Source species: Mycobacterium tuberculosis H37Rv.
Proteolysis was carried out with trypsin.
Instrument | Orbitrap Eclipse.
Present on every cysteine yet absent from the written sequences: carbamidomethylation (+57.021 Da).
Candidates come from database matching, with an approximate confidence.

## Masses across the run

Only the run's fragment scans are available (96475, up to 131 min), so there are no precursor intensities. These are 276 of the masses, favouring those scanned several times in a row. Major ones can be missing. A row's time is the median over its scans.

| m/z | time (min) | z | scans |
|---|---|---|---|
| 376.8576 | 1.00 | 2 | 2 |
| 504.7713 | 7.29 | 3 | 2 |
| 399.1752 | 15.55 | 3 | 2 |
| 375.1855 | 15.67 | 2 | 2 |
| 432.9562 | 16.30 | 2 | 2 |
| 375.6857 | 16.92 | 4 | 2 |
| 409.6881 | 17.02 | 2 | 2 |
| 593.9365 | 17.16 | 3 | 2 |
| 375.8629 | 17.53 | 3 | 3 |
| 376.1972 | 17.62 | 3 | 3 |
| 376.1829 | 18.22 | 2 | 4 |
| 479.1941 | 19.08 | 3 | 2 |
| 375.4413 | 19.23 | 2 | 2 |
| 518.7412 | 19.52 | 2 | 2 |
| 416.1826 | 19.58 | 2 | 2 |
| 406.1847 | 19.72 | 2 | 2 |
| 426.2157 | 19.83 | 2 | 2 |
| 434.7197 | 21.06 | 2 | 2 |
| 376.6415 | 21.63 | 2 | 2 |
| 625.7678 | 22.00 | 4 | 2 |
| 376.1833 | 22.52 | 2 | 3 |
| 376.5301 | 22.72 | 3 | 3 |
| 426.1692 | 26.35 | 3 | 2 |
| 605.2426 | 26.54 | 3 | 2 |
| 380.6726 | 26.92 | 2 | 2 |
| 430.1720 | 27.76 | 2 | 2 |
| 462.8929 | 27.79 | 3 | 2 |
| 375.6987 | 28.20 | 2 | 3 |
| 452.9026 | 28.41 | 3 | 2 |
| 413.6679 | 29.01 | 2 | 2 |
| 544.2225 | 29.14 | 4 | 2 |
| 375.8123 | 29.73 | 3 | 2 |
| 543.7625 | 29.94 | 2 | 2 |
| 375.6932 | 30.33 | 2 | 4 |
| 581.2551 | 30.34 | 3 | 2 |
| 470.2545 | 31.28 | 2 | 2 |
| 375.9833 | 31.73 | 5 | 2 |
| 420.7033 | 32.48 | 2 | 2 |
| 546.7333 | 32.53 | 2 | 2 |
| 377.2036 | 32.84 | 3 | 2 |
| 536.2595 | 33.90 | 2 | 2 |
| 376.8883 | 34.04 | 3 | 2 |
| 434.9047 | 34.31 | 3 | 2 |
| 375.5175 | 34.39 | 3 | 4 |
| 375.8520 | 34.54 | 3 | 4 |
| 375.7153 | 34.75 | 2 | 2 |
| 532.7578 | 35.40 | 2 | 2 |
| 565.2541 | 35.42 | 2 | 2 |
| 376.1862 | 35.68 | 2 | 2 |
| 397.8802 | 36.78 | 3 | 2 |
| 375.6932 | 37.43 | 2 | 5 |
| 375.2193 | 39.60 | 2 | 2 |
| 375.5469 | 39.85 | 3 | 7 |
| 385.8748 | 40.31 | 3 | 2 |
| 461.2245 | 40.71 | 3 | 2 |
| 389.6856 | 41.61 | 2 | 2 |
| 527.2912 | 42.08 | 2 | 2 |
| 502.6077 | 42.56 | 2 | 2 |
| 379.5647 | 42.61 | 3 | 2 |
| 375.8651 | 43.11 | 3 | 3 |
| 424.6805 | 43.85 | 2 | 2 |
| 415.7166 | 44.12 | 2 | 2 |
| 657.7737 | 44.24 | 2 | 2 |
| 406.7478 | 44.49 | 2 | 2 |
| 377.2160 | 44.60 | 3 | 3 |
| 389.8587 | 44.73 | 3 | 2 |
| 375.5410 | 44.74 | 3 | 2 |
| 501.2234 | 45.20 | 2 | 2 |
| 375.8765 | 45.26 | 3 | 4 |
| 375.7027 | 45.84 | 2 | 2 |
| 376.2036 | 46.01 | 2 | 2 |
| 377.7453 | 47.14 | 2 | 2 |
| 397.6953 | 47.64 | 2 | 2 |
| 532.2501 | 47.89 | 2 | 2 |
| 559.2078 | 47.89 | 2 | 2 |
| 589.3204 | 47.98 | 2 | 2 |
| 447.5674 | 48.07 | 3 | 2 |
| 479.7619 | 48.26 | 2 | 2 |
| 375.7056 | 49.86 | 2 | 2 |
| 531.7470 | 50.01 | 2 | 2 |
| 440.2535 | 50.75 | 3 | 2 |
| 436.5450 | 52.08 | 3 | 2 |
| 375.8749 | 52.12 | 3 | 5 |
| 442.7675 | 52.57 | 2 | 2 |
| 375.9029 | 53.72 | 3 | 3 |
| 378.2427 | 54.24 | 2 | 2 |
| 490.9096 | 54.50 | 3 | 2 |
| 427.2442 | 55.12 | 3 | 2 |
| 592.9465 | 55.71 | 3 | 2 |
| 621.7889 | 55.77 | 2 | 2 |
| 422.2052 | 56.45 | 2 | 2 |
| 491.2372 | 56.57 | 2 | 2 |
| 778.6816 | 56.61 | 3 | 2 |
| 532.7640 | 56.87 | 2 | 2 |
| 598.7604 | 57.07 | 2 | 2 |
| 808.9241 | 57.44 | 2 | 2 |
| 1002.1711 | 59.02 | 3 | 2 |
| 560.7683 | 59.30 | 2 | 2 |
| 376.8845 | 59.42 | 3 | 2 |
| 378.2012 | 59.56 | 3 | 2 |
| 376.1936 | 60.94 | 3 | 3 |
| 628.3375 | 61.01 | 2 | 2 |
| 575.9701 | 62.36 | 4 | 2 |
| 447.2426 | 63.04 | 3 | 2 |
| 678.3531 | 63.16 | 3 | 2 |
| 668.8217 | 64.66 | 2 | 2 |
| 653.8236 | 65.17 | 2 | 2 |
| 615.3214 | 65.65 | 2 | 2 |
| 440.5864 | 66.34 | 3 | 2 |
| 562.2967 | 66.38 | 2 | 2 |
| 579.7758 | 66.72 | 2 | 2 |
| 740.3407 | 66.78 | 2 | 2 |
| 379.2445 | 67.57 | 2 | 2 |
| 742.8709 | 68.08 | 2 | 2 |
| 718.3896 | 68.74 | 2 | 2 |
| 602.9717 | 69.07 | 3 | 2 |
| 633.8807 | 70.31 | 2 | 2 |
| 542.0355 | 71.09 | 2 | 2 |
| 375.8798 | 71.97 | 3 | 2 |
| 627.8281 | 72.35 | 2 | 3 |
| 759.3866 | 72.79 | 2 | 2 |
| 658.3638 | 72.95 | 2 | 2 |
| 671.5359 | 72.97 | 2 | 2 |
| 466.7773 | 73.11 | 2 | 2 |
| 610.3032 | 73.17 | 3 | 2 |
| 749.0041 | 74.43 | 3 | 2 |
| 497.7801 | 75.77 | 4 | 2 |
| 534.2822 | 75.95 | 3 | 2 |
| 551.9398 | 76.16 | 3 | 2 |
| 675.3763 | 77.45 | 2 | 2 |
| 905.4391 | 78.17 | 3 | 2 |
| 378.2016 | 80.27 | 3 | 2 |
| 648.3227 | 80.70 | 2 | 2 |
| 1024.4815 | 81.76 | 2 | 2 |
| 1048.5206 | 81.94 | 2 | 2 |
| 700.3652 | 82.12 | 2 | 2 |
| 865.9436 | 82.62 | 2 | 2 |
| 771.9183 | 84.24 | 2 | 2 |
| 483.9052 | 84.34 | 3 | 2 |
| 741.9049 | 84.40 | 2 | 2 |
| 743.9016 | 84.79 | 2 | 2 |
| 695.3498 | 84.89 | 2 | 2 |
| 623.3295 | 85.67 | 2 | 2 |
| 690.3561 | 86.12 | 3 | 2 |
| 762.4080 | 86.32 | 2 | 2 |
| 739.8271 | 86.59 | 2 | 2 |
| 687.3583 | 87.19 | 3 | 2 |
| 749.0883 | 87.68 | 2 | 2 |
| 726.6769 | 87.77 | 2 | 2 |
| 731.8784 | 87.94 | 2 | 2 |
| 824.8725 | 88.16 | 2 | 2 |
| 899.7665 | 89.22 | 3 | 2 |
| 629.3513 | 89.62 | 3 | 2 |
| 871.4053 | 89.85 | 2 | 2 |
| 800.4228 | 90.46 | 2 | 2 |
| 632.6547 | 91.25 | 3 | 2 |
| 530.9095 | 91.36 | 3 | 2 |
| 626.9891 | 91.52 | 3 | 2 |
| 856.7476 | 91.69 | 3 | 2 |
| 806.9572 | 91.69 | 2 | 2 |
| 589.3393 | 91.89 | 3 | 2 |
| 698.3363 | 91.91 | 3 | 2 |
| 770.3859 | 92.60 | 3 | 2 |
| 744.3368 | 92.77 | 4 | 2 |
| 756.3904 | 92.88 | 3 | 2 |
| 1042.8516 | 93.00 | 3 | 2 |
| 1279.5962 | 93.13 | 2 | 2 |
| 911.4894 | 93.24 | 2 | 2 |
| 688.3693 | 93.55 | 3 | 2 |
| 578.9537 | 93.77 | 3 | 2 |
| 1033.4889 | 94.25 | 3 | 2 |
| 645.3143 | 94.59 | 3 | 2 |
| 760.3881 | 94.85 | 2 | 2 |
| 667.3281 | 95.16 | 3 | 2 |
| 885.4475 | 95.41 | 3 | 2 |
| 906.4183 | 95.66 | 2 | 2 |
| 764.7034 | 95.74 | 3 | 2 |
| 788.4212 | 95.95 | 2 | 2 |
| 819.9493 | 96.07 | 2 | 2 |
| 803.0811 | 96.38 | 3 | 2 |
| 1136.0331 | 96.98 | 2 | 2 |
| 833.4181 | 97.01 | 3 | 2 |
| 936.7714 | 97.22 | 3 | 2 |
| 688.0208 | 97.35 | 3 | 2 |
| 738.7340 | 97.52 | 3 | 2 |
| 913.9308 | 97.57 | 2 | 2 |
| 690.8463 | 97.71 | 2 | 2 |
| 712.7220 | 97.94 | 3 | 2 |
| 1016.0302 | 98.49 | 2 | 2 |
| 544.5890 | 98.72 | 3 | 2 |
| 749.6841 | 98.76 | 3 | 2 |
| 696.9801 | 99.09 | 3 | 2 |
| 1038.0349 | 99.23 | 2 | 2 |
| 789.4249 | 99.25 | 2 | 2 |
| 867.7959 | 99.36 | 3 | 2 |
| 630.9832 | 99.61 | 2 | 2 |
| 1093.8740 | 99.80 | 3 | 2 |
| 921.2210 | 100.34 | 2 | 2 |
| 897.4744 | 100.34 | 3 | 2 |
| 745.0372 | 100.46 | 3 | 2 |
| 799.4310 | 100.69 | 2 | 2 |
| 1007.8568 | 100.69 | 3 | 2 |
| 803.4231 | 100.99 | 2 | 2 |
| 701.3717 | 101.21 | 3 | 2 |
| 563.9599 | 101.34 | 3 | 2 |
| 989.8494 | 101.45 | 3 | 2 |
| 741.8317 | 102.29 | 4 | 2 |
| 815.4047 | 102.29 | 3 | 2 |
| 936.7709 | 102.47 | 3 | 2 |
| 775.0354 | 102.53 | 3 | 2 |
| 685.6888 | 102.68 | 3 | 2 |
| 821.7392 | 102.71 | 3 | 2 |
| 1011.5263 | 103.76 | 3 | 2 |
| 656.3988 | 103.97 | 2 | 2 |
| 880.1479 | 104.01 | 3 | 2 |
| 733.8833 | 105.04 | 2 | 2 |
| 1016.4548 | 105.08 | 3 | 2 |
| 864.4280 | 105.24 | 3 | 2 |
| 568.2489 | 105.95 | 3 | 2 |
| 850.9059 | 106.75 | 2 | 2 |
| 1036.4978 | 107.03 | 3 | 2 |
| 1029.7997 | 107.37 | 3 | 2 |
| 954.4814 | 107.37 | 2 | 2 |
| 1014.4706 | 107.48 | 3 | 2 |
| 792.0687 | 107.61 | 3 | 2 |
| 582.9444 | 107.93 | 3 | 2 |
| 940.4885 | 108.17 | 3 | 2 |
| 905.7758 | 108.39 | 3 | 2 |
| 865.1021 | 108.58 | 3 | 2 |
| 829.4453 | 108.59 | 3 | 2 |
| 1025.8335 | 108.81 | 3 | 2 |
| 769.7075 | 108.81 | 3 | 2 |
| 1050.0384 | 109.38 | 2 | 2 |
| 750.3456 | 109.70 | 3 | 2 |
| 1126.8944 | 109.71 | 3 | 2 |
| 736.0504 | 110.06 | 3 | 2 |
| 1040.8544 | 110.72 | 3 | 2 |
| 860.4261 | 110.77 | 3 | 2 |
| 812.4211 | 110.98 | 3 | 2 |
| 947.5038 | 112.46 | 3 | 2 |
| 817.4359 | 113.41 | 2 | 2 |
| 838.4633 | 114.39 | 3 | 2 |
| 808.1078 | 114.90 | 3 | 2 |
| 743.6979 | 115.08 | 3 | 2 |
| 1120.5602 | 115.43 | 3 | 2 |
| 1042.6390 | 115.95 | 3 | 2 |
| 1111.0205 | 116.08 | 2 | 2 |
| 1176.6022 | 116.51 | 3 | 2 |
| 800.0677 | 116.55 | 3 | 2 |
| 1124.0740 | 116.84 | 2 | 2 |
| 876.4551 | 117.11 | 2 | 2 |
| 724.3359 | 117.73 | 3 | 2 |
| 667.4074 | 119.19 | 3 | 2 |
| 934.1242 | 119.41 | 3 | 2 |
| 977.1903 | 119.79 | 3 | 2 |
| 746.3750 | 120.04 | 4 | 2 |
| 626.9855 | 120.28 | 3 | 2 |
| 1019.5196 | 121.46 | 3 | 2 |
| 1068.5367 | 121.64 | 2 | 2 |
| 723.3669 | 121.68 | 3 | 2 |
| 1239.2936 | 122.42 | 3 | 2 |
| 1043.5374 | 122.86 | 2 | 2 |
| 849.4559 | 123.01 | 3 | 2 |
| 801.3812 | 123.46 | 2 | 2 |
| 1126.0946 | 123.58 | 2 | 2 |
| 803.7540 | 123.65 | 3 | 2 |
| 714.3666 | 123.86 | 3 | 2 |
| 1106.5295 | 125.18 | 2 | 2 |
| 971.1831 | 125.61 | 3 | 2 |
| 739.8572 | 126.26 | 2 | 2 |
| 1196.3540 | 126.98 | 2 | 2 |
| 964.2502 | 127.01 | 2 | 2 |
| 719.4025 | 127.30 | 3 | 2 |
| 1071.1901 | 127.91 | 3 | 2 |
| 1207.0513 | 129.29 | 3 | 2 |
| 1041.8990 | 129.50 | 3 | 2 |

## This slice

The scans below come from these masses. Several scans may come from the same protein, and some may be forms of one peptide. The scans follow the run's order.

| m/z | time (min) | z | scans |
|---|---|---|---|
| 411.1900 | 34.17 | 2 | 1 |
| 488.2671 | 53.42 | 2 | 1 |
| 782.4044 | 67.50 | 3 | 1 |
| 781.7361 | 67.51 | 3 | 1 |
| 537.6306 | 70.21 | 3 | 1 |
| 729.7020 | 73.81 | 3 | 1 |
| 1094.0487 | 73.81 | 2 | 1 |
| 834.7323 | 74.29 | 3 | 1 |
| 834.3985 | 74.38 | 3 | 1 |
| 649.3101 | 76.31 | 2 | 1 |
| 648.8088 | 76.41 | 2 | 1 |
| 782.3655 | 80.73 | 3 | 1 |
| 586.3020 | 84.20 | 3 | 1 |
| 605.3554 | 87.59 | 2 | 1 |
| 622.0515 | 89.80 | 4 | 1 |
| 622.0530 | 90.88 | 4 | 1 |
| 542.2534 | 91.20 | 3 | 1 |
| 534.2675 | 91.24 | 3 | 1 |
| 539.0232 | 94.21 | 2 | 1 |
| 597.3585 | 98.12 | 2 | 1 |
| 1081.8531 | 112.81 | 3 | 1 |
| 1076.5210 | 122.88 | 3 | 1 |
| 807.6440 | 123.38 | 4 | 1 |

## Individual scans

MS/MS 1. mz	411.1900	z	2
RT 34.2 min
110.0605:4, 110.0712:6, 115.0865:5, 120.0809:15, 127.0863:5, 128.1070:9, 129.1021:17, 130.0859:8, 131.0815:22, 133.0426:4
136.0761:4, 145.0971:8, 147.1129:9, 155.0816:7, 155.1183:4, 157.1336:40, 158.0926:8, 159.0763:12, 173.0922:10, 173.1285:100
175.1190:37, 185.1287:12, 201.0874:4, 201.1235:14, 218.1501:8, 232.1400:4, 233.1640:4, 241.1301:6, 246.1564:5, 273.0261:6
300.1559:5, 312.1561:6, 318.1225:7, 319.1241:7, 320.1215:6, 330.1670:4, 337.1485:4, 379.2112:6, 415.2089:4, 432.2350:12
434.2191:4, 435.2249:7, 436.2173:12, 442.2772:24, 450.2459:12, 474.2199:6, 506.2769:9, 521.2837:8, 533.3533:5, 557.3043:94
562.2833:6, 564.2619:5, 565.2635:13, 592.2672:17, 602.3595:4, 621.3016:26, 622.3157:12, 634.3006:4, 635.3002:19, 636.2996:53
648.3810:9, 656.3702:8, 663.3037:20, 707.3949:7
Ion assignments:
175.1190: y1
246.1564: y2
432.2350: y3
592.2672: y4
663.3037: y5
159.0763: b2
158.0926: y1-17
415.2089: y3-17
131.0815: a2
133.0426: C(cam) immonium
Rank 1: SAACWAR
Match probability: 0.99
Next best: n/a
Protein: Mycofactocin precursor peptide peptidase (mftE, P9WP59)

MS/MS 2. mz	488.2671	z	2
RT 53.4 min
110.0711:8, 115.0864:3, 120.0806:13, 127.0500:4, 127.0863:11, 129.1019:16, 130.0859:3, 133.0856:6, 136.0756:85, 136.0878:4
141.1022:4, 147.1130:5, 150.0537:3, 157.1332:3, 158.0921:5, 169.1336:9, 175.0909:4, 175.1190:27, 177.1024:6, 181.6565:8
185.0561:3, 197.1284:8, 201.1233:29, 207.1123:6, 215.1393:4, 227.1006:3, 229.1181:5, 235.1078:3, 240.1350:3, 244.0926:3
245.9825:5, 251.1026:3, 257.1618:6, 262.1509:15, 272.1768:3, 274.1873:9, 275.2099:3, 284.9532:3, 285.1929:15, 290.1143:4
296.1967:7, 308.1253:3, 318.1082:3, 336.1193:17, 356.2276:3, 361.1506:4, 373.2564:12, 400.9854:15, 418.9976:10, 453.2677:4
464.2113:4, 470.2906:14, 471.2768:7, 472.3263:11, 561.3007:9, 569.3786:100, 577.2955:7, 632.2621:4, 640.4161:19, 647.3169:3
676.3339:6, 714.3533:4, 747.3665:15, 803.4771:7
Ion assignments:
175.1190: y1
274.1873: y2
373.2564: y3
472.3263: y4
569.3786: y5
285.1929: y5^2
640.4161: y6
803.4771: y7
336.1193: b3
158.0921: y1-17
257.1618: y2-17
356.2276: y3-17
318.1082: b3-18
308.1253: a3
169.1336: int PV-28
197.1284: int PV
207.1123: int YA-28
235.1078: int YA
296.1967: int PVV
136.0756: Y immonium
Rank 1: GDYAPVVVR
Match probability: 0.99
Next best: n/a
Protein: Possible siderophore-binding protein (Rv3525c, I6YCB9)

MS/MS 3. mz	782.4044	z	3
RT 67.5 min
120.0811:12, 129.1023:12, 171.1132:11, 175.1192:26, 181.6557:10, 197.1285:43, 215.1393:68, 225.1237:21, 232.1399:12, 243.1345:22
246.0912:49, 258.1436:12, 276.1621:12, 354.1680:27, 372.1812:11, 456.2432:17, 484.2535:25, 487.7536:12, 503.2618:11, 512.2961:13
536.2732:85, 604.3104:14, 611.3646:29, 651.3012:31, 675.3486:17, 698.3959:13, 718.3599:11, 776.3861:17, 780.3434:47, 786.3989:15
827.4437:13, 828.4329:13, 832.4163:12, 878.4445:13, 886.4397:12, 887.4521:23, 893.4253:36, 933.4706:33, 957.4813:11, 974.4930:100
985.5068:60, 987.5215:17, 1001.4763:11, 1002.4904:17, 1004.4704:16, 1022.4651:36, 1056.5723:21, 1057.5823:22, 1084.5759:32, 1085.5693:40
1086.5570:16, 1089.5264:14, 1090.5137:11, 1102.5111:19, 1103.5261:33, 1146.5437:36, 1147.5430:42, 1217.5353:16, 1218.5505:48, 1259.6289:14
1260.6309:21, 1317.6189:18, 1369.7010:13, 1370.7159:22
Ion assignments:
175.1192: y1
232.1399: y2
503.2618: y5
604.3104: y6
675.3486: y7
776.3861: y8
974.4930: y10
487.7536: y10^2
1089.5264: y11
1146.5437: y12
1259.6289: y13
512.2961: b6
611.3646: b7
698.3959: b8
827.4437: b9
985.5068: b11
1084.5759: b12
1369.7010: b15
957.4813: y10-17
484.2535: b11-18^2
258.1436: int AVS
1147.5430: y12 13C
1260.6309: y13 13C
1370.7159: b15 13C
Rank 1: RGGVAAVSETGVLGDPTTATAAEGR picked at isotope +2
Match probability: 0.99
Next best: n/a
Protein: Mycofactocin precursor peptide peptidase (mftE, P9WP59)

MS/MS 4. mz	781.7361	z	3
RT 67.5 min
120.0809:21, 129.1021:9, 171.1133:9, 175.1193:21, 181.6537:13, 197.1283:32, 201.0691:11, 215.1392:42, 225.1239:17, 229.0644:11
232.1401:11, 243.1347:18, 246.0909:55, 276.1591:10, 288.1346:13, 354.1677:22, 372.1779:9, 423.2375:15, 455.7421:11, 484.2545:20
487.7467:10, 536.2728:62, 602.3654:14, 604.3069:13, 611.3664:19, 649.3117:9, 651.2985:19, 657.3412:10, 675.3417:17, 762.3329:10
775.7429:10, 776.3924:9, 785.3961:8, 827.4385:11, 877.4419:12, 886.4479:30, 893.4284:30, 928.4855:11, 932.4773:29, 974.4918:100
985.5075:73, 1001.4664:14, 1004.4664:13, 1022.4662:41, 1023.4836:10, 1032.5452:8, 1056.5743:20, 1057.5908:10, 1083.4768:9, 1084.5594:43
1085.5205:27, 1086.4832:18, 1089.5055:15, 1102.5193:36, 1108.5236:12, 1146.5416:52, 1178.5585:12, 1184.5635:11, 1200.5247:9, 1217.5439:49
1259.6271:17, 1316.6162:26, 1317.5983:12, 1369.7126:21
Ion assignments:
175.1193: y1
232.1401: y2
604.3069: y6
675.3417: y7
776.3924: y8
877.4419: y9
974.4918: y10
487.7467: y10^2
1146.5416: y12
1259.6271: y13
611.3664: b7
827.4385: b9
928.4855: b10
985.5075: b11
1369.7126: b15
455.7421: b10-18^2
484.2545: b11-18^2
Rank 1: RGGVAAVSETGVLGDPTTATAAEGR
Match probability: 0.99
Next best: n/a
Protein: Mycofactocin precursor peptide peptidase (mftE, P9WP59)

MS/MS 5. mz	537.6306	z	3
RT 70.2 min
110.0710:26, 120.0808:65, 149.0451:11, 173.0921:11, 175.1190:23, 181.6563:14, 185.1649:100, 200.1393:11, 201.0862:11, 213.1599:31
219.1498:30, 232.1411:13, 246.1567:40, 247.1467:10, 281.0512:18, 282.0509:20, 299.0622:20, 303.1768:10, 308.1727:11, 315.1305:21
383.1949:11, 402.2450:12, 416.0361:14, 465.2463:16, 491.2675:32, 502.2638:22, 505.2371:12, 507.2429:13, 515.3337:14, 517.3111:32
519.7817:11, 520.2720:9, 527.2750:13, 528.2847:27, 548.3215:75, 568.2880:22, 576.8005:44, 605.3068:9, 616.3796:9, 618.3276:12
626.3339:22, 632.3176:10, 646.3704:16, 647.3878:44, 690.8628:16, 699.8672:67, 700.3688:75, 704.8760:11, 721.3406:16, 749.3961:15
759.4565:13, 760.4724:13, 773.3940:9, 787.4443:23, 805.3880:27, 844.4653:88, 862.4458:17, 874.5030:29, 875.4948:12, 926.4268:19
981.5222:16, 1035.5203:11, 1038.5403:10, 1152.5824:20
Ion assignments:
175.1190: y1
517.3111: y5
616.3796: y6
787.4443: y8
844.4653: y9
981.5222: y10
491.2675: y10^2
1038.5403: y11
519.7817: y11^2
1152.5824: y12
576.8005: y12^2
626.3339: y13^2
699.8672: y14^2
749.3961: y15^2
213.1599: b2
568.2880: y12-17^2
690.8628: y14-18^2
185.1649: a2
219.1498: int VF-28
247.1467: int VF
110.0710: H immonium
120.0808: F immonium
700.3688: y14^2 13C
Rank 1: LVFVNGHGGNVGALTR
Match probability: 0.99
Next best: n/a
Protein: Mycofactocin precursor peptide peptidase (mftE, P9WP59)
Probably co-isolated: AENIVPLYR, 2+, precursor 537.80. Ions: b2 201.0862, b3 315.1305, y4 548.3215, y5 647.3878, y6 760.4724

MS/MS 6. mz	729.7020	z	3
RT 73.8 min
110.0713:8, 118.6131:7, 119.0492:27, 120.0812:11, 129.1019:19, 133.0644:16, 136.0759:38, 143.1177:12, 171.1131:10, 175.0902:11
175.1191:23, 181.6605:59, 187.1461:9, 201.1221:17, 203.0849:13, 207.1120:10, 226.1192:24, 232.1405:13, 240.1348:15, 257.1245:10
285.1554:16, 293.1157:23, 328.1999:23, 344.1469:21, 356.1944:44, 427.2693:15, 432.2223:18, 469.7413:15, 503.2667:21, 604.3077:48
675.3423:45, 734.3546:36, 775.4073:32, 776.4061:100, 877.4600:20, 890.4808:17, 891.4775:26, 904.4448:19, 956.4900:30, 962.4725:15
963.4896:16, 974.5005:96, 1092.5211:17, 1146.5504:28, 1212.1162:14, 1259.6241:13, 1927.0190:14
Relative to scan 4, this peptide measures about 156.10 Da lighter. Recurring here: that scan's y1, y2, y6, y7, y10, y12 and y13.
Ion assignments:
175.1191: y1
232.1405: y2
432.2223: y4
503.2667: y5
604.3077: y6
675.3423: y7
974.5005: y10
1146.5504: y12
1259.6241: y13
285.1554: b4
356.1944: b5
956.4900: y10-18
328.1999: a5
Rank 1: GGVAAVSETGVLGDPTTATAAEGR
Match probability: 0.90
Next best: n/a
Protein: Mycofactocin precursor peptide peptidase (mftE, P9WP59)

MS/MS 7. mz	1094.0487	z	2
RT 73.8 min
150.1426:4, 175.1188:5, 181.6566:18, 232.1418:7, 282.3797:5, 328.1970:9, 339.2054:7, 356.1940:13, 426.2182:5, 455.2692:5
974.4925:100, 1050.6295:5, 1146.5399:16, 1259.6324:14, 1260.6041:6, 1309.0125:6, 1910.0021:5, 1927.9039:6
The same neutral mass as scan 6, in a different charge state and at about the same time. The peaks in common include that scan's b5, y1, y2, y10, y12 and y13.
Ion assignments:
175.1188: y1
232.1418: y2
974.4925: y10
1146.5399: y12
1259.6324: y13
356.1940: b5
455.2692: b6
328.1970: a5
Rank 1: GGVAAVSETGVLGDPTTATAAEGR
Match probability: 0.90
Next best: n/a
Protein: Mycofactocin precursor peptide peptidase (mftE, P9WP59)

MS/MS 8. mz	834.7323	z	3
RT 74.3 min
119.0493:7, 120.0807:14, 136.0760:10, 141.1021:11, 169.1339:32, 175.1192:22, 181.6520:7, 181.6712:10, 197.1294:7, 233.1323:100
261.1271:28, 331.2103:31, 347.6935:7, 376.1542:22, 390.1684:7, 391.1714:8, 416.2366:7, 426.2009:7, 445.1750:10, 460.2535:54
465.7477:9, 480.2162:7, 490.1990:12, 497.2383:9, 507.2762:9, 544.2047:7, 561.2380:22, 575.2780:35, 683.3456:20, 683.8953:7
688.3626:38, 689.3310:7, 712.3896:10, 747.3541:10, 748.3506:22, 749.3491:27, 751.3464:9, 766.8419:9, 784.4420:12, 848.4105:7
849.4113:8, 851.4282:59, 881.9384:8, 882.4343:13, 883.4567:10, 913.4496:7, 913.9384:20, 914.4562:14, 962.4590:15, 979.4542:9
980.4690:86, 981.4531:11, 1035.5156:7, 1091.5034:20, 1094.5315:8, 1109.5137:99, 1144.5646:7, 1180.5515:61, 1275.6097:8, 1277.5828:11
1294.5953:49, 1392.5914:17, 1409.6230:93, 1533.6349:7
Ion assignments:
882.4343: y8
712.3896: b6
465.7477: b8^2
1275.6097: b11
497.2383: y9-18^2
347.6935: b6-18^2
507.2762: b9-18^2
120.0807: F immonium
Rank 1: RLFHSAFATEDQSEGM[Oxidation]AAFIEK picked at isotope +1
Match probability: 0.50
Next best: n/a
Protein: Probable enoyl-CoA hydratase EchA8 (echA8, P9WNN9), if the peptide is right

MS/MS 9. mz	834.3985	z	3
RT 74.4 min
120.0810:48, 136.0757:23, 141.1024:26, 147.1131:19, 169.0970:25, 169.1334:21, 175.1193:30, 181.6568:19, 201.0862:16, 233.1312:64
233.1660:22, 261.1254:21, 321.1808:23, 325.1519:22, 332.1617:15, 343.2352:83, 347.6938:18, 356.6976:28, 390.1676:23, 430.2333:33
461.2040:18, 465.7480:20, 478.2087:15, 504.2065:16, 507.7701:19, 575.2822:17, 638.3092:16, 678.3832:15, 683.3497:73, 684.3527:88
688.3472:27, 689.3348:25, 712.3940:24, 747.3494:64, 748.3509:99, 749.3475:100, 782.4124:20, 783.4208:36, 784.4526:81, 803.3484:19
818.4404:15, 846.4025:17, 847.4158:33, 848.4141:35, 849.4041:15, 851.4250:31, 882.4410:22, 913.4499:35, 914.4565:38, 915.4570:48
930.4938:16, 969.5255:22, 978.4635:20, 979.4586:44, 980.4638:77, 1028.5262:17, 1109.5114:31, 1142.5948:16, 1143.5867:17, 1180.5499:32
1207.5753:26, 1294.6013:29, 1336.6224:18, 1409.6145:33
Ion assignments:
147.1131: y1
678.3832: y6
882.4410: y8
321.1808: b5^2
712.3940: b6
356.6976: b6^2
430.2333: b7^2
930.4938: b8
465.7480: b8^2
638.3092: b11^2
818.4404: y8-64
347.6938: b6-18^2
507.7701: b9-17^2
120.0810: F immonium
Rank 1: RLFHSAFATEDQSEGM[Oxidation]AAFIEK
Match probability: 0.90
Next best: n/a
Protein: Probable enoyl-CoA hydratase EchA8 (echA8, P9WNN9)
Probably co-isolated: M[Oxidation]IDNAEEYLDEGVR, 2+, precursor 835.37. Ions: y1 175.1193, b2 261.1254, y5 575.2822, y7 851.4250, y8 980.4638, y9 1109.5114, y10 1180.5499, y11 1294.6013, y12 1409.6145

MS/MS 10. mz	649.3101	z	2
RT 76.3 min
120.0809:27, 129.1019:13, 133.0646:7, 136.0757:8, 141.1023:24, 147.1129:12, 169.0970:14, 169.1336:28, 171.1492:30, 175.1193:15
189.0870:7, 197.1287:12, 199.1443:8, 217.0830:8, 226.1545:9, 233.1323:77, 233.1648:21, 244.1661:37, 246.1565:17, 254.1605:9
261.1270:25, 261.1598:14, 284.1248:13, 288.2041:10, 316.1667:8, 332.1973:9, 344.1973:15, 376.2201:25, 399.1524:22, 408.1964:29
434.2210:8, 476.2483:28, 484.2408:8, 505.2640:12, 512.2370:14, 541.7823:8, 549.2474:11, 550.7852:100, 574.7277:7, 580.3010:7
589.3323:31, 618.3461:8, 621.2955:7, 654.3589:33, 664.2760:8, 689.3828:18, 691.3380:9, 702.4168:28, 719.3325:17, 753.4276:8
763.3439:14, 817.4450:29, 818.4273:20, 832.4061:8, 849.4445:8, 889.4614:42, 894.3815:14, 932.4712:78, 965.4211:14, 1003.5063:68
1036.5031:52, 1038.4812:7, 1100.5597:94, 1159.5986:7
Ion assignments:
175.1193: y1
434.2210: y3
549.2474: y4
664.2760: y5
763.3439: y6
894.3815: y7
965.4211: y8
261.1598: b2
332.1973: b3
233.1648: a2
120.0809: F immonium
Rank 1: IFAAMVDDCVR picked at isotope +1
Match probability: 0.90
Next best: n/a
Protein: Mycofactocin precursor peptide peptidase (mftE, P9WP59)

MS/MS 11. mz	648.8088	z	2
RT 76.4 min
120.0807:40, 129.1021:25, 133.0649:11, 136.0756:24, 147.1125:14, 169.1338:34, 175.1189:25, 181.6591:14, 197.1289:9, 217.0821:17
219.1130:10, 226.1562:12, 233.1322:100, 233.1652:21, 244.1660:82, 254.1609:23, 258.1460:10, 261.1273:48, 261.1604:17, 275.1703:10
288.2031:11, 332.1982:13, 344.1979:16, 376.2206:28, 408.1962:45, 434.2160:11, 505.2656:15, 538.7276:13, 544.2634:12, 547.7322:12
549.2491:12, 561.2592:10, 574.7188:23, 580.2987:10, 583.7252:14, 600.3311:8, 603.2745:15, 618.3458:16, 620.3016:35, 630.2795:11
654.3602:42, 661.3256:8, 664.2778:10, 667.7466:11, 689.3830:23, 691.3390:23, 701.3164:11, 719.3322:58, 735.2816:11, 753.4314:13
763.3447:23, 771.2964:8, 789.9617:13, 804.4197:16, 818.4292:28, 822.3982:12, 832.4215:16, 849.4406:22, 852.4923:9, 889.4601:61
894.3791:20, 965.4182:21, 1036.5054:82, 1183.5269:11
Ion assignments:
175.1189: y1
434.2160: y3
549.2491: y4
664.2778: y5
763.3447: y6
894.3791: y7
965.4182: y8
1183.5269: y10
261.1604: b2
332.1982: b3
233.1652: a2
120.0807: F immonium
Rank 1: IFAAMVDDCVR
Match probability: 0.99
Next best: n/a
Protein: Mycofactocin precursor peptide peptidase (mftE, P9WP59)
Probably co-isolated: M[Oxidation]LFAEALETQK, 2+, precursor 648.83. Ions: y1 147.1125, b2 261.1273, y2 275.1703, y3 376.2206, b3 408.1962, y4 505.2656, y5 618.3458, y6 689.3830, y7 818.4292, y8 889.4601

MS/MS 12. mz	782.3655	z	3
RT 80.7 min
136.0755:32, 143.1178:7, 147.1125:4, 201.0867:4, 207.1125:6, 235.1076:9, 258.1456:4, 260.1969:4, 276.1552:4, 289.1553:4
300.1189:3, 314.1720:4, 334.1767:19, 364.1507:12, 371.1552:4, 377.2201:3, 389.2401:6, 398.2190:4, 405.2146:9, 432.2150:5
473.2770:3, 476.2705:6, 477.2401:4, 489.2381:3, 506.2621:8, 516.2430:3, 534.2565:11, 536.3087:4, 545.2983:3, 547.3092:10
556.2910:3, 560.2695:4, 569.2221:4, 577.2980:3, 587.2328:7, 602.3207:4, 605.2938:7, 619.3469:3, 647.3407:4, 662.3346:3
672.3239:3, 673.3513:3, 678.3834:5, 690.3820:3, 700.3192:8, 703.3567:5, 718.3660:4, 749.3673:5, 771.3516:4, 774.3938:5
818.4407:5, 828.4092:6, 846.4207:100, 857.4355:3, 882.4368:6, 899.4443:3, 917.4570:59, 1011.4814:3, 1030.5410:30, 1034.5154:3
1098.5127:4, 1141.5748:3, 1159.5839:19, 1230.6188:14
Against scan 9, this peptide measures about 156.10 Da lighter. Shared peaks include scan 9's y1, y6 and y8. Shifted by that mass: that scan's b6 to 556.2910 (b5 here), b8 to 774.3938 (b7 here).
Ion assignments:
147.1125: y1
276.1552: y2
389.2401: y3
536.3087: y4
678.3834: y6
882.4368: y8
1011.4814: y9
1098.5127: y10
398.2190: b3
556.2910: b5
703.3567: b6
774.3938: b7
258.1456: y2-18
818.4407: y8-64
1034.5154: y10-64
857.4355: b8-18
Rank 1: LFHSAFATEDQSEGM[Oxidation]AAFIEK
Match probability: 0.90
Next best: n/a
Protein: Probable enoyl-CoA hydratase EchA8 (echA8, P9WNN9)
Probably co-isolated: GIYAELAPSDASELK, 2+, precursor 782.40. Ions: y2 260.1969, b3 334.1767, b4 405.2146, y4 476.2705, b5 534.2565, y5 547.3092, b6 647.3407, y6 662.3346, y7 749.3673, y8 846.4207, y9 917.4570, y10 1030.5410, y11 1159.5839, y12 1230.6188

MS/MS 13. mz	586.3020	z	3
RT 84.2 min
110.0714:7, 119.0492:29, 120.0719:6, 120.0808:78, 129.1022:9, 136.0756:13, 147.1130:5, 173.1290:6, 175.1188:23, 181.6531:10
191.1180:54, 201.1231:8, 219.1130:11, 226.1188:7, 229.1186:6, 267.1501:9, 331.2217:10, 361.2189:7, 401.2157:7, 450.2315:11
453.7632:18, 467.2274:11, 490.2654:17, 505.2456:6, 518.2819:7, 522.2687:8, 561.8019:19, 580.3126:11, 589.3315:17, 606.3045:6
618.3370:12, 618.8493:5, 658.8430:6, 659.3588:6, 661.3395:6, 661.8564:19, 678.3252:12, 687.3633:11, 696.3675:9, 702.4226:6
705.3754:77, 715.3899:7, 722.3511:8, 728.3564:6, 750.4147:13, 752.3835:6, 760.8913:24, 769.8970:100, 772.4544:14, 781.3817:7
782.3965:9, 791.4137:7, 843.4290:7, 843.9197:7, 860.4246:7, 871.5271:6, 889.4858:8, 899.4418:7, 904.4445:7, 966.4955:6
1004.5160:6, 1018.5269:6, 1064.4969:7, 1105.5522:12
Ion assignments:
175.1188: y1
331.2217: y2
453.7632: y7^2
518.2819: y8^2
561.8019: y9^2
618.3370: y10^2
661.8564: y11^2
705.3754: y12^2
769.8970: y13^2
843.4290: y14^2
219.1130: b2
606.3045: y4-17
889.4858: y7-17
1018.5269: y8-17
1105.5522: y9-17
696.3675: y12-18^2
760.8913: y13-18^2
191.1180: a2
173.1290: int SL-28
201.1231: int SL
120.0808: F immonium
136.0756: Y immonium
Rank 1: AFESSLSEGLLYERR
Match probability: 0.99
Next best: n/a
Protein: Probable enoyl-CoA hydratase EchA8 (echA8, P9WNN9)

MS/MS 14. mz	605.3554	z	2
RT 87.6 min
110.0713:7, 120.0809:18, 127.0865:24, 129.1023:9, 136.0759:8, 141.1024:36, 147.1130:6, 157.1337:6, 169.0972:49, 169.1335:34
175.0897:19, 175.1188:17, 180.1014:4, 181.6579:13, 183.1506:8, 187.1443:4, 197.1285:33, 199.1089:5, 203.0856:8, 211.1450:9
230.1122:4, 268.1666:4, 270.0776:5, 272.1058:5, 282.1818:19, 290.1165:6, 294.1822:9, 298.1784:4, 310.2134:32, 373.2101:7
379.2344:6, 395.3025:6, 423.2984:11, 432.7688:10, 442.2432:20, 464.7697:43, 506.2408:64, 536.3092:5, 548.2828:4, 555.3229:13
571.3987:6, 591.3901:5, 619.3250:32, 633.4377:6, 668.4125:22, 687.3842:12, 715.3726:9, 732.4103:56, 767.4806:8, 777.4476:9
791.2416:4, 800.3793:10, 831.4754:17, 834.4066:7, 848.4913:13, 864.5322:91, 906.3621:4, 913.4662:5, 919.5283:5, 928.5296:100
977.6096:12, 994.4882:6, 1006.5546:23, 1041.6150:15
Ion assignments:
175.1188: y1
506.2408: y4
619.3250: y5
732.4103: y6
831.4754: y7
928.5296: y8
464.7697: y8^2
1041.6150: y9
169.0972: b2
282.1818: b3
379.2344: b4
591.3901: b6
442.2432: y4-64
555.3229: y5-64
668.4125: y6-64
767.4806: y7-64
864.5322: y8-64
432.7688: y8-64^2
977.6096: y9-64
141.1024: a2
169.1335: int PV-28
183.1506: int PL-28
197.1285: int PV
211.1450: int PL
298.1784: int LPS
310.2134: int LPV
423.2984: int LPVL
633.4377: int PLPVLL
Rank 1: APLPVLLPSM[Oxidation]R
Match probability: 0.99
Next best: n/a
Protein: Mycofactocin precursor peptide peptidase (mftE, P9WP59)

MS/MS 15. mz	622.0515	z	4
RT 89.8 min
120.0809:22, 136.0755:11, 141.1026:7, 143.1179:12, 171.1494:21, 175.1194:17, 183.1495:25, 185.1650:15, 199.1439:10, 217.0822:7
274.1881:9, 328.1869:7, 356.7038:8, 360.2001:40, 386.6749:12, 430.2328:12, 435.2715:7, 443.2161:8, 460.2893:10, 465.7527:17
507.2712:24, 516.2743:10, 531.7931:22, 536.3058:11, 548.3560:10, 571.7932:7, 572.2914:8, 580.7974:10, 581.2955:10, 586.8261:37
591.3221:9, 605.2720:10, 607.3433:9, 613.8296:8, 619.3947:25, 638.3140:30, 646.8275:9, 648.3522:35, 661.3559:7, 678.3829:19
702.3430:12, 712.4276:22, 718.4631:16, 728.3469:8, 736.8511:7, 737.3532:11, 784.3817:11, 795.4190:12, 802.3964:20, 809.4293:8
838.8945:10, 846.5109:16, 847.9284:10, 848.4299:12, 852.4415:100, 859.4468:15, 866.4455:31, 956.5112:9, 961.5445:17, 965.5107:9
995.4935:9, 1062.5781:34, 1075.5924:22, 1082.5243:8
Relative to scan 9, the neutral mass is about 16.00 Da lighter. Shared peaks include that scan's b6^2, b7^2, b8^2, b11^2 and y6. Shifted by that mass: that scan's y8 to 866.4455.
Ion assignments:
536.3058: y4
607.3433: y5
678.3829: y6
809.4293: y7
866.4455: y8
995.4935: y9
1082.5243: y10
356.7038: b6^2
859.4468: b7
430.2328: b7^2
465.7527: b8^2
516.2743: b9^2
580.7974: b10^2
638.3140: b11^2
702.3430: b12^2
838.8945: b15^2
737.3532: b20^3
661.3559: y6-17
848.4299: y8-18
507.2712: b9-18^2
571.7932: b10-18^2
572.2914: b10-17^2
736.8511: b13-18^2
120.0809: F immonium
581.2955: b10^2 13C
Rank 1: RLFHSAFATEDQSEGMAAFIEK
Match probability: 0.99
Next best: n/a
Protein: Probable enoyl-CoA hydratase EchA8 (echA8, P9WNN9)
Probably co-isolated: VVSETTGQPIGFGMSVVR, 3+, precursor 621.99. Ions: y1 175.1194, b2 199.1439, y2 274.1881, y4 460.2893, y6 648.3522, y7 795.4190, b8 802.3964, y8 852.4415, y10 1062.5781

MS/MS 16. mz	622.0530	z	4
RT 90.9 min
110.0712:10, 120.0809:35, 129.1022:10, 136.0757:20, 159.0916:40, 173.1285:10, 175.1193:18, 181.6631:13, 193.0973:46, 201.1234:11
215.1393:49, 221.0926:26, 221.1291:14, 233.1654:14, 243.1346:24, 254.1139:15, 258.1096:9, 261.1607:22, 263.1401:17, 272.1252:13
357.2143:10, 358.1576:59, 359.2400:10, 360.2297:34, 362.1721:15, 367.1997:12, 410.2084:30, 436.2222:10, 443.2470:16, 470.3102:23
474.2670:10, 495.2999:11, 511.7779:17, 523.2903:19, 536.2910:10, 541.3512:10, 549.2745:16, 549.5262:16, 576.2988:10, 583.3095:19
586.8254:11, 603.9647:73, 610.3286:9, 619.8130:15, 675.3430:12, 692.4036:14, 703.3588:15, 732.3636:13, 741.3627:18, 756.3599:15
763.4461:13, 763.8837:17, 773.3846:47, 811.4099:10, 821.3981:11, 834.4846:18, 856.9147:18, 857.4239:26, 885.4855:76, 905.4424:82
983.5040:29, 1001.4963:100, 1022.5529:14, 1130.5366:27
Ion assignments:
175.1193: y1
692.4036: y5
763.4461: y6
834.4846: y7
1022.5529: y9
511.7779: y9^2
576.2988: y10^2
619.8130: y11^2
741.3627: y13^2
261.1607: b2
703.3588: b6
857.4239: b8-18
233.1654: a2
110.0712: H immonium
120.0809: F immonium
Rank 1: LFHSAFATEDQSEGMAAFIEKR
Match probability: 0.90
Next best: n/a
Protein: Probable enoyl-CoA hydratase EchA8 (echA8, P9WNN9)

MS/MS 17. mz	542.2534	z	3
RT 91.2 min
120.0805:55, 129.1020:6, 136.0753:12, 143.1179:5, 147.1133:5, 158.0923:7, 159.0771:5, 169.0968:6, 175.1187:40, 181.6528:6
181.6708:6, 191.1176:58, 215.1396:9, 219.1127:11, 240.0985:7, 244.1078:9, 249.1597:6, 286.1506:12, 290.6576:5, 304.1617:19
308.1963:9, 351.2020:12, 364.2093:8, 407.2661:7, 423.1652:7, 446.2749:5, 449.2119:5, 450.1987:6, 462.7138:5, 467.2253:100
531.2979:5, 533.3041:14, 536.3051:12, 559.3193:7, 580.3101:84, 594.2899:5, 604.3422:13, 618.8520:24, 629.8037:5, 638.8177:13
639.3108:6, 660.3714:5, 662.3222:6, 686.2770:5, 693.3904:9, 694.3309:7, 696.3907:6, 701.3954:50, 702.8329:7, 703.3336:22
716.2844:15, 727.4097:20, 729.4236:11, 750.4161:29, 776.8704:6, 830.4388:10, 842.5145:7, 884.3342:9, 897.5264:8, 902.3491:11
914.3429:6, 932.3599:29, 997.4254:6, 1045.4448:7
Ion assignments:
175.1187: y1
304.1617: y2
467.2253: y3
580.3101: y4
290.6576: y4^2
693.3904: y5
750.4161: y6
219.1127: b2
932.3599: b9
1045.4448: b10
158.0923: y1-17
286.1506: y2-18
449.2119: y3-18
450.1987: y3-17
914.3429: b9-18
191.1176: a2
120.0805: F immonium
136.0753: Y immonium
Rank 1: AFESSLSEGLLYER plus an aluminium ion in place of three protons (+23.958 Da), site not determined
Match probability: 0.90
Next best: n/a
Protein: Probable enoyl-CoA hydratase EchA8 (echA8, P9WNN9)

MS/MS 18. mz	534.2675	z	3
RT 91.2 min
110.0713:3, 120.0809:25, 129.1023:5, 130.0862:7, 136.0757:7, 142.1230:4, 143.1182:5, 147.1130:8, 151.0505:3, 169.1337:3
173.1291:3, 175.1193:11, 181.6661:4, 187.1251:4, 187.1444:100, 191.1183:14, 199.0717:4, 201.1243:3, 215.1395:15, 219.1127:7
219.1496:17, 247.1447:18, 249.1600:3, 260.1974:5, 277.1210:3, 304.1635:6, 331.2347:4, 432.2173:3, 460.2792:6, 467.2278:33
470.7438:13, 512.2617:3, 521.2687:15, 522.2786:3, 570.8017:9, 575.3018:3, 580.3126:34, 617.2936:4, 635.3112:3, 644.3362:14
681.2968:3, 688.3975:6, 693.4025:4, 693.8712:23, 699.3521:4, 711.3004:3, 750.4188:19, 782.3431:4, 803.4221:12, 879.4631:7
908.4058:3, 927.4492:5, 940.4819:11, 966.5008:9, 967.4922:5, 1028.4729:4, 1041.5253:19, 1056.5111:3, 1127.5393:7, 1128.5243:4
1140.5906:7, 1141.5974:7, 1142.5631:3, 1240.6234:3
Relative to scan 17, this peptide measures about 23.96 Da lighter. The peaks in common include that scan's b2, y1, y2, y3, y4, y5 and y6. Moved by the same mass: that scan's b9 to 908.4058.
Ion assignments:
175.1193: y1
304.1635: y2
467.2278: y3
580.3126: y4
693.4025: y5
750.4188: y6
879.4631: y7
966.5008: y8
219.1127: b2
635.3112: b6
908.4058: b9
575.3018: y10-17^2
617.2936: b6-18
191.1183: a2
120.0809: F immonium
136.0757: Y immonium
Rank 1: AFESSLSEGLLYER
Match probability: 0.99
Next best: n/a
Protein: Probable enoyl-CoA hydratase EchA8 (echA8, P9WNN9)
Probably co-isolated: TIVFVTHDIDEALK, 3+, precursor 534.29. Ions: y1 147.1130, b2 215.1395, y2 260.1974, y3 331.2347, y4 460.2792, y7 803.4221, y8 940.4819, y9 1041.5253, y10 1140.5906, b10 1141.5974

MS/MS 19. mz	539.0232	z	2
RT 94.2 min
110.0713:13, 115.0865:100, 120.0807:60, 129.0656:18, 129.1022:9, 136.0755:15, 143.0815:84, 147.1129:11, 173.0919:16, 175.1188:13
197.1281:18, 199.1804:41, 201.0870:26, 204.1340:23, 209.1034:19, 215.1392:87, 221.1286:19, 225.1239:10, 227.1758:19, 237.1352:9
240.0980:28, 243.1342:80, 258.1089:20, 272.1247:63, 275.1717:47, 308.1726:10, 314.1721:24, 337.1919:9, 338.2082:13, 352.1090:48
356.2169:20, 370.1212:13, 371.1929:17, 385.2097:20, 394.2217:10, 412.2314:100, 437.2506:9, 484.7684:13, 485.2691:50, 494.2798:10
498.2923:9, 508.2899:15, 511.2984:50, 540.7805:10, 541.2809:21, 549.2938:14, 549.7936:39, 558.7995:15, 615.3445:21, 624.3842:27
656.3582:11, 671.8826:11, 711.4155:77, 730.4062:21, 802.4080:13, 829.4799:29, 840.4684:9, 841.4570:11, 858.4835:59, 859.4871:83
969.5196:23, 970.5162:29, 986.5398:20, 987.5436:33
Ion assignments: no ion series assigned
Rank 1: no confident match
Seems to contain ions of: AAELLEQFSLVHAGK, 3+, precursor 538.30. Ions: b2 143.0815, y1 147.1129, y2 204.1340, b3 272.1247, y3 275.1717, b4 385.2097, y4 412.2314, b5 498.2923, y5 511.2984, y6 624.3842, y7 711.4155, y8 858.4835, y9 986.5398

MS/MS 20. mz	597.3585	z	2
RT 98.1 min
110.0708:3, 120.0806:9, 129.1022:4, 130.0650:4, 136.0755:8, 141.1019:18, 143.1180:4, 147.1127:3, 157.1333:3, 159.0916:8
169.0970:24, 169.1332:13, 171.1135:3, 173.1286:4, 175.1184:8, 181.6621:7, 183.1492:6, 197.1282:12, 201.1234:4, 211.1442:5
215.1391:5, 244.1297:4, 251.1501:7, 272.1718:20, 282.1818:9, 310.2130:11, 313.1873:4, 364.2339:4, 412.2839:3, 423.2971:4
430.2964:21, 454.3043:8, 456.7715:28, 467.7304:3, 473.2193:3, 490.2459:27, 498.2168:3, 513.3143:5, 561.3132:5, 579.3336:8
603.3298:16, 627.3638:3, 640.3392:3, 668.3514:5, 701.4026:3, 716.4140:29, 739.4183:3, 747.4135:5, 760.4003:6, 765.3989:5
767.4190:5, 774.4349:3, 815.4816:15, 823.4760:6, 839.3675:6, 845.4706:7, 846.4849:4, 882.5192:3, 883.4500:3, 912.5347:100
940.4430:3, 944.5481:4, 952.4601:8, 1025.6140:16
Compared with scan 14, this peptide measures about 15.99 Da lighter. Shared peaks include that scan's b2, b3 and y1. Shifted by that mass: scan 14's y4 to 490.2459, y5 to 603.3298, y6 to 716.4140, y7 to 815.4816, y8 to 912.5347.
Ion assignments:
175.1184: y1
490.2459: y4
603.3298: y5
716.4140: y6
815.4816: y7
912.5347: y8
456.7715: y8^2
1025.6140: y9
513.3143: y9^2
169.0970: b2
282.1818: b3
473.2193: y4-17
141.1019: a2
169.1332: int PV-28
183.1492: int PL-28
197.1282: int PV
211.1442: int PL
310.2130: int LPV
423.2971: int LPVL
Rank 1: APLPVLLPSMR
Match probability: 0.99
Next best: n/a
Protein: Mycofactocin precursor peptide peptidase (mftE, P9WP59)
Probably co-isolated: HAVASLPAVVADIQTGIK, 3+, precursor 597.35. Ions: y1 147.1127, b8 747.4135, y7 774.4349, y8 845.4706, b9 846.4849, y9 944.5481

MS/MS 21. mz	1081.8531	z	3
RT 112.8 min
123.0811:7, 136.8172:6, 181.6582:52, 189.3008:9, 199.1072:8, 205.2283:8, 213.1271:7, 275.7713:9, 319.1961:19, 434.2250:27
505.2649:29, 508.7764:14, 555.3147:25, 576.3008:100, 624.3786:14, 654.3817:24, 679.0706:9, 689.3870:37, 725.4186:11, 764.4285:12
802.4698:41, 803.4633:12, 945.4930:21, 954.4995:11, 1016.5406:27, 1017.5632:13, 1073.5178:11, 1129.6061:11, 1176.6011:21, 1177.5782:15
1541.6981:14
Ion assignments:
319.1961: y3
434.2250: y4
505.2649: y5
576.3008: y6
689.3870: y7
802.4698: y8
508.7764: y10^2
1176.6011: y11
1541.6981: y14
199.1072: b2
555.3147: b6
654.3817: b7
725.4186: b8
945.4930: b10
1016.5406: b11
1129.6061: b12
764.4285: b9-18
Rank 1: TPTIAAVAGYALGGGCELAM[Oxidation]M[Oxidation]CDVLIAADTAK
Match probability: 0.99
Next best: n/a
Protein: Probable enoyl-CoA hydratase EchA8 (echA8, P9WNN9)

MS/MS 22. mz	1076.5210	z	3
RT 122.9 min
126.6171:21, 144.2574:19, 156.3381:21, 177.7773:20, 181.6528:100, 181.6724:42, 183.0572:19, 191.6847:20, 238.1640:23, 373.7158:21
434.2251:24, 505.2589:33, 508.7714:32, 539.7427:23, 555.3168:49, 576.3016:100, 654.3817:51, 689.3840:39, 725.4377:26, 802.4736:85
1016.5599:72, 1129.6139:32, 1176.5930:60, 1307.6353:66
Compared with scan 21, this peptide measures about 16.00 Da lighter. Recurring here: scan 21's b11, b12, y4, y5, y6, y7, y8 and y11.
Ion assignments:
434.2251: y4
505.2589: y5
576.3016: y6
689.3840: y7
802.4736: y8
1176.5930: y11
1307.6353: y12
555.3168: b6
654.3817: b7
1016.5599: b11
1129.6139: b12
Rank 1: TPTIAAVAGYALGGGCELAM[Oxidation]MCDVLIAADTAK
Match probability: 0.90
Next best: n/a
Protein: Probable enoyl-CoA hydratase EchA8 (echA8, P9WNN9)

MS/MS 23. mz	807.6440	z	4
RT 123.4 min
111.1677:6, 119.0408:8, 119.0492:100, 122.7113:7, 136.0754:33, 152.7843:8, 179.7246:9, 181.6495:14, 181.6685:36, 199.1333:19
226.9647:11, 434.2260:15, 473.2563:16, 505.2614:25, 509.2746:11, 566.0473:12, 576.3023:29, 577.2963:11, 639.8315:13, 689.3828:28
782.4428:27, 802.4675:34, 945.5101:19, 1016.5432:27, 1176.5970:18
Ion assignments:
434.2260: y4
505.2614: y5
576.3023: y6
689.3828: y7
802.4675: y8
1176.5970: y11
782.4428: b9
945.5101: b10
1016.5432: b11
136.0754: Y immonium
Rank 1: TPTIAAVAGYALGGGCELAMM[Oxidation]CDVLIAADTAK
Match probability: 0.45
Next best: TPTIAAVAGYALGGGCELAM[Oxidation]MCDVLIAADTAK, 0.40
Protein: Probable enoyl-CoA hydratase EchA8 (echA8, P9WNN9)

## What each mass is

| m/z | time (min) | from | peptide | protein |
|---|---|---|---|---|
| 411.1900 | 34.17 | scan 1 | SAACWAR | mftE |
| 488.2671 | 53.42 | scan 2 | GDYAPVVVR | Possible siderophore-binding protein (I6YCB9) |
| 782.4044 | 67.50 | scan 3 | RGGVAAVSETGVLGDPTTATAAEGR picked at isotope +2 | mftE |
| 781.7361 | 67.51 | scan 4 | RGGVAAVSETGVLGDPTTATAAEGR | mftE |
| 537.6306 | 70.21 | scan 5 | LVFVNGHGGNVGALTR | mftE |
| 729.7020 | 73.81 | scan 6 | GGVAAVSETGVLGDPTTATAAEGR | mftE |
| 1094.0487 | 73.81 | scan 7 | GGVAAVSETGVLGDPTTATAAEGR | mftE |
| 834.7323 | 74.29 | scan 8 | RLFHSAFATEDQSEGM[Oxidation]AAFIEK picked at isotope +1 (only a guess) | echA8, if the peptide is right |
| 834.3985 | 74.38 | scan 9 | RLFHSAFATEDQSEGM[Oxidation]AAFIEK | echA8 |
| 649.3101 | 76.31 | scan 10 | IFAAMVDDCVR picked at isotope +1 | mftE |
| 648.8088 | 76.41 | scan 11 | IFAAMVDDCVR | mftE |
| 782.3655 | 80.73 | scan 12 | LFHSAFATEDQSEGM[Oxidation]AAFIEK | echA8 |
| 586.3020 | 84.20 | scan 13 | AFESSLSEGLLYERR | echA8 |
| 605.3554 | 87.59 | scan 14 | APLPVLLPSM[Oxidation]R | mftE |
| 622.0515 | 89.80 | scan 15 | RLFHSAFATEDQSEGMAAFIEK | echA8 |
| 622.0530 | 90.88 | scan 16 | LFHSAFATEDQSEGMAAFIEKR | echA8 |
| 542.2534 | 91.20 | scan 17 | AFESSLSEGLLYER + an aluminium ion in place of three protons (+23.958 Da) (site open) | echA8 |
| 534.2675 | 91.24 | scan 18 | AFESSLSEGLLYER | echA8 |
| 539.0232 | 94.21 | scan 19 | unknown | - |
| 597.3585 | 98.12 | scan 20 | APLPVLLPSMR | mftE |
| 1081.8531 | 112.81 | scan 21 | TPTIAAVAGYALGGGCELAM[Oxidation]M[Oxidation]CDVLIAADTAK | echA8 |
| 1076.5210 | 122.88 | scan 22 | TPTIAAVAGYALGGGCELAM[Oxidation]MCDVLIAADTAK | echA8 |
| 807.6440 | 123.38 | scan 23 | TPTIAAVAGYALGGGCELAMM[Oxidation]CDVLIAADTAK (site uncertain) | echA8 |

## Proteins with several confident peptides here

- Scans 1, 3, 4, 5, 6, 7, 10, 11, 14 and 20: 6 peptides of Mycofactocin precursor peptide peptidase (mftE, P9WP59). These scans cover residues 114-120, 122-137, 190-225 and 227-237 of its 251 residues.
- Scans 9, 12, 13, 15, 16, 17, 18, 21, 22 and 23: 6 peptides of Probable enoyl-CoA hydratase EchA8 (echA8, P9WNN9). These scans cover residues 95-126 and 214-250 of its 257 residues. Scan 8 may belong here too.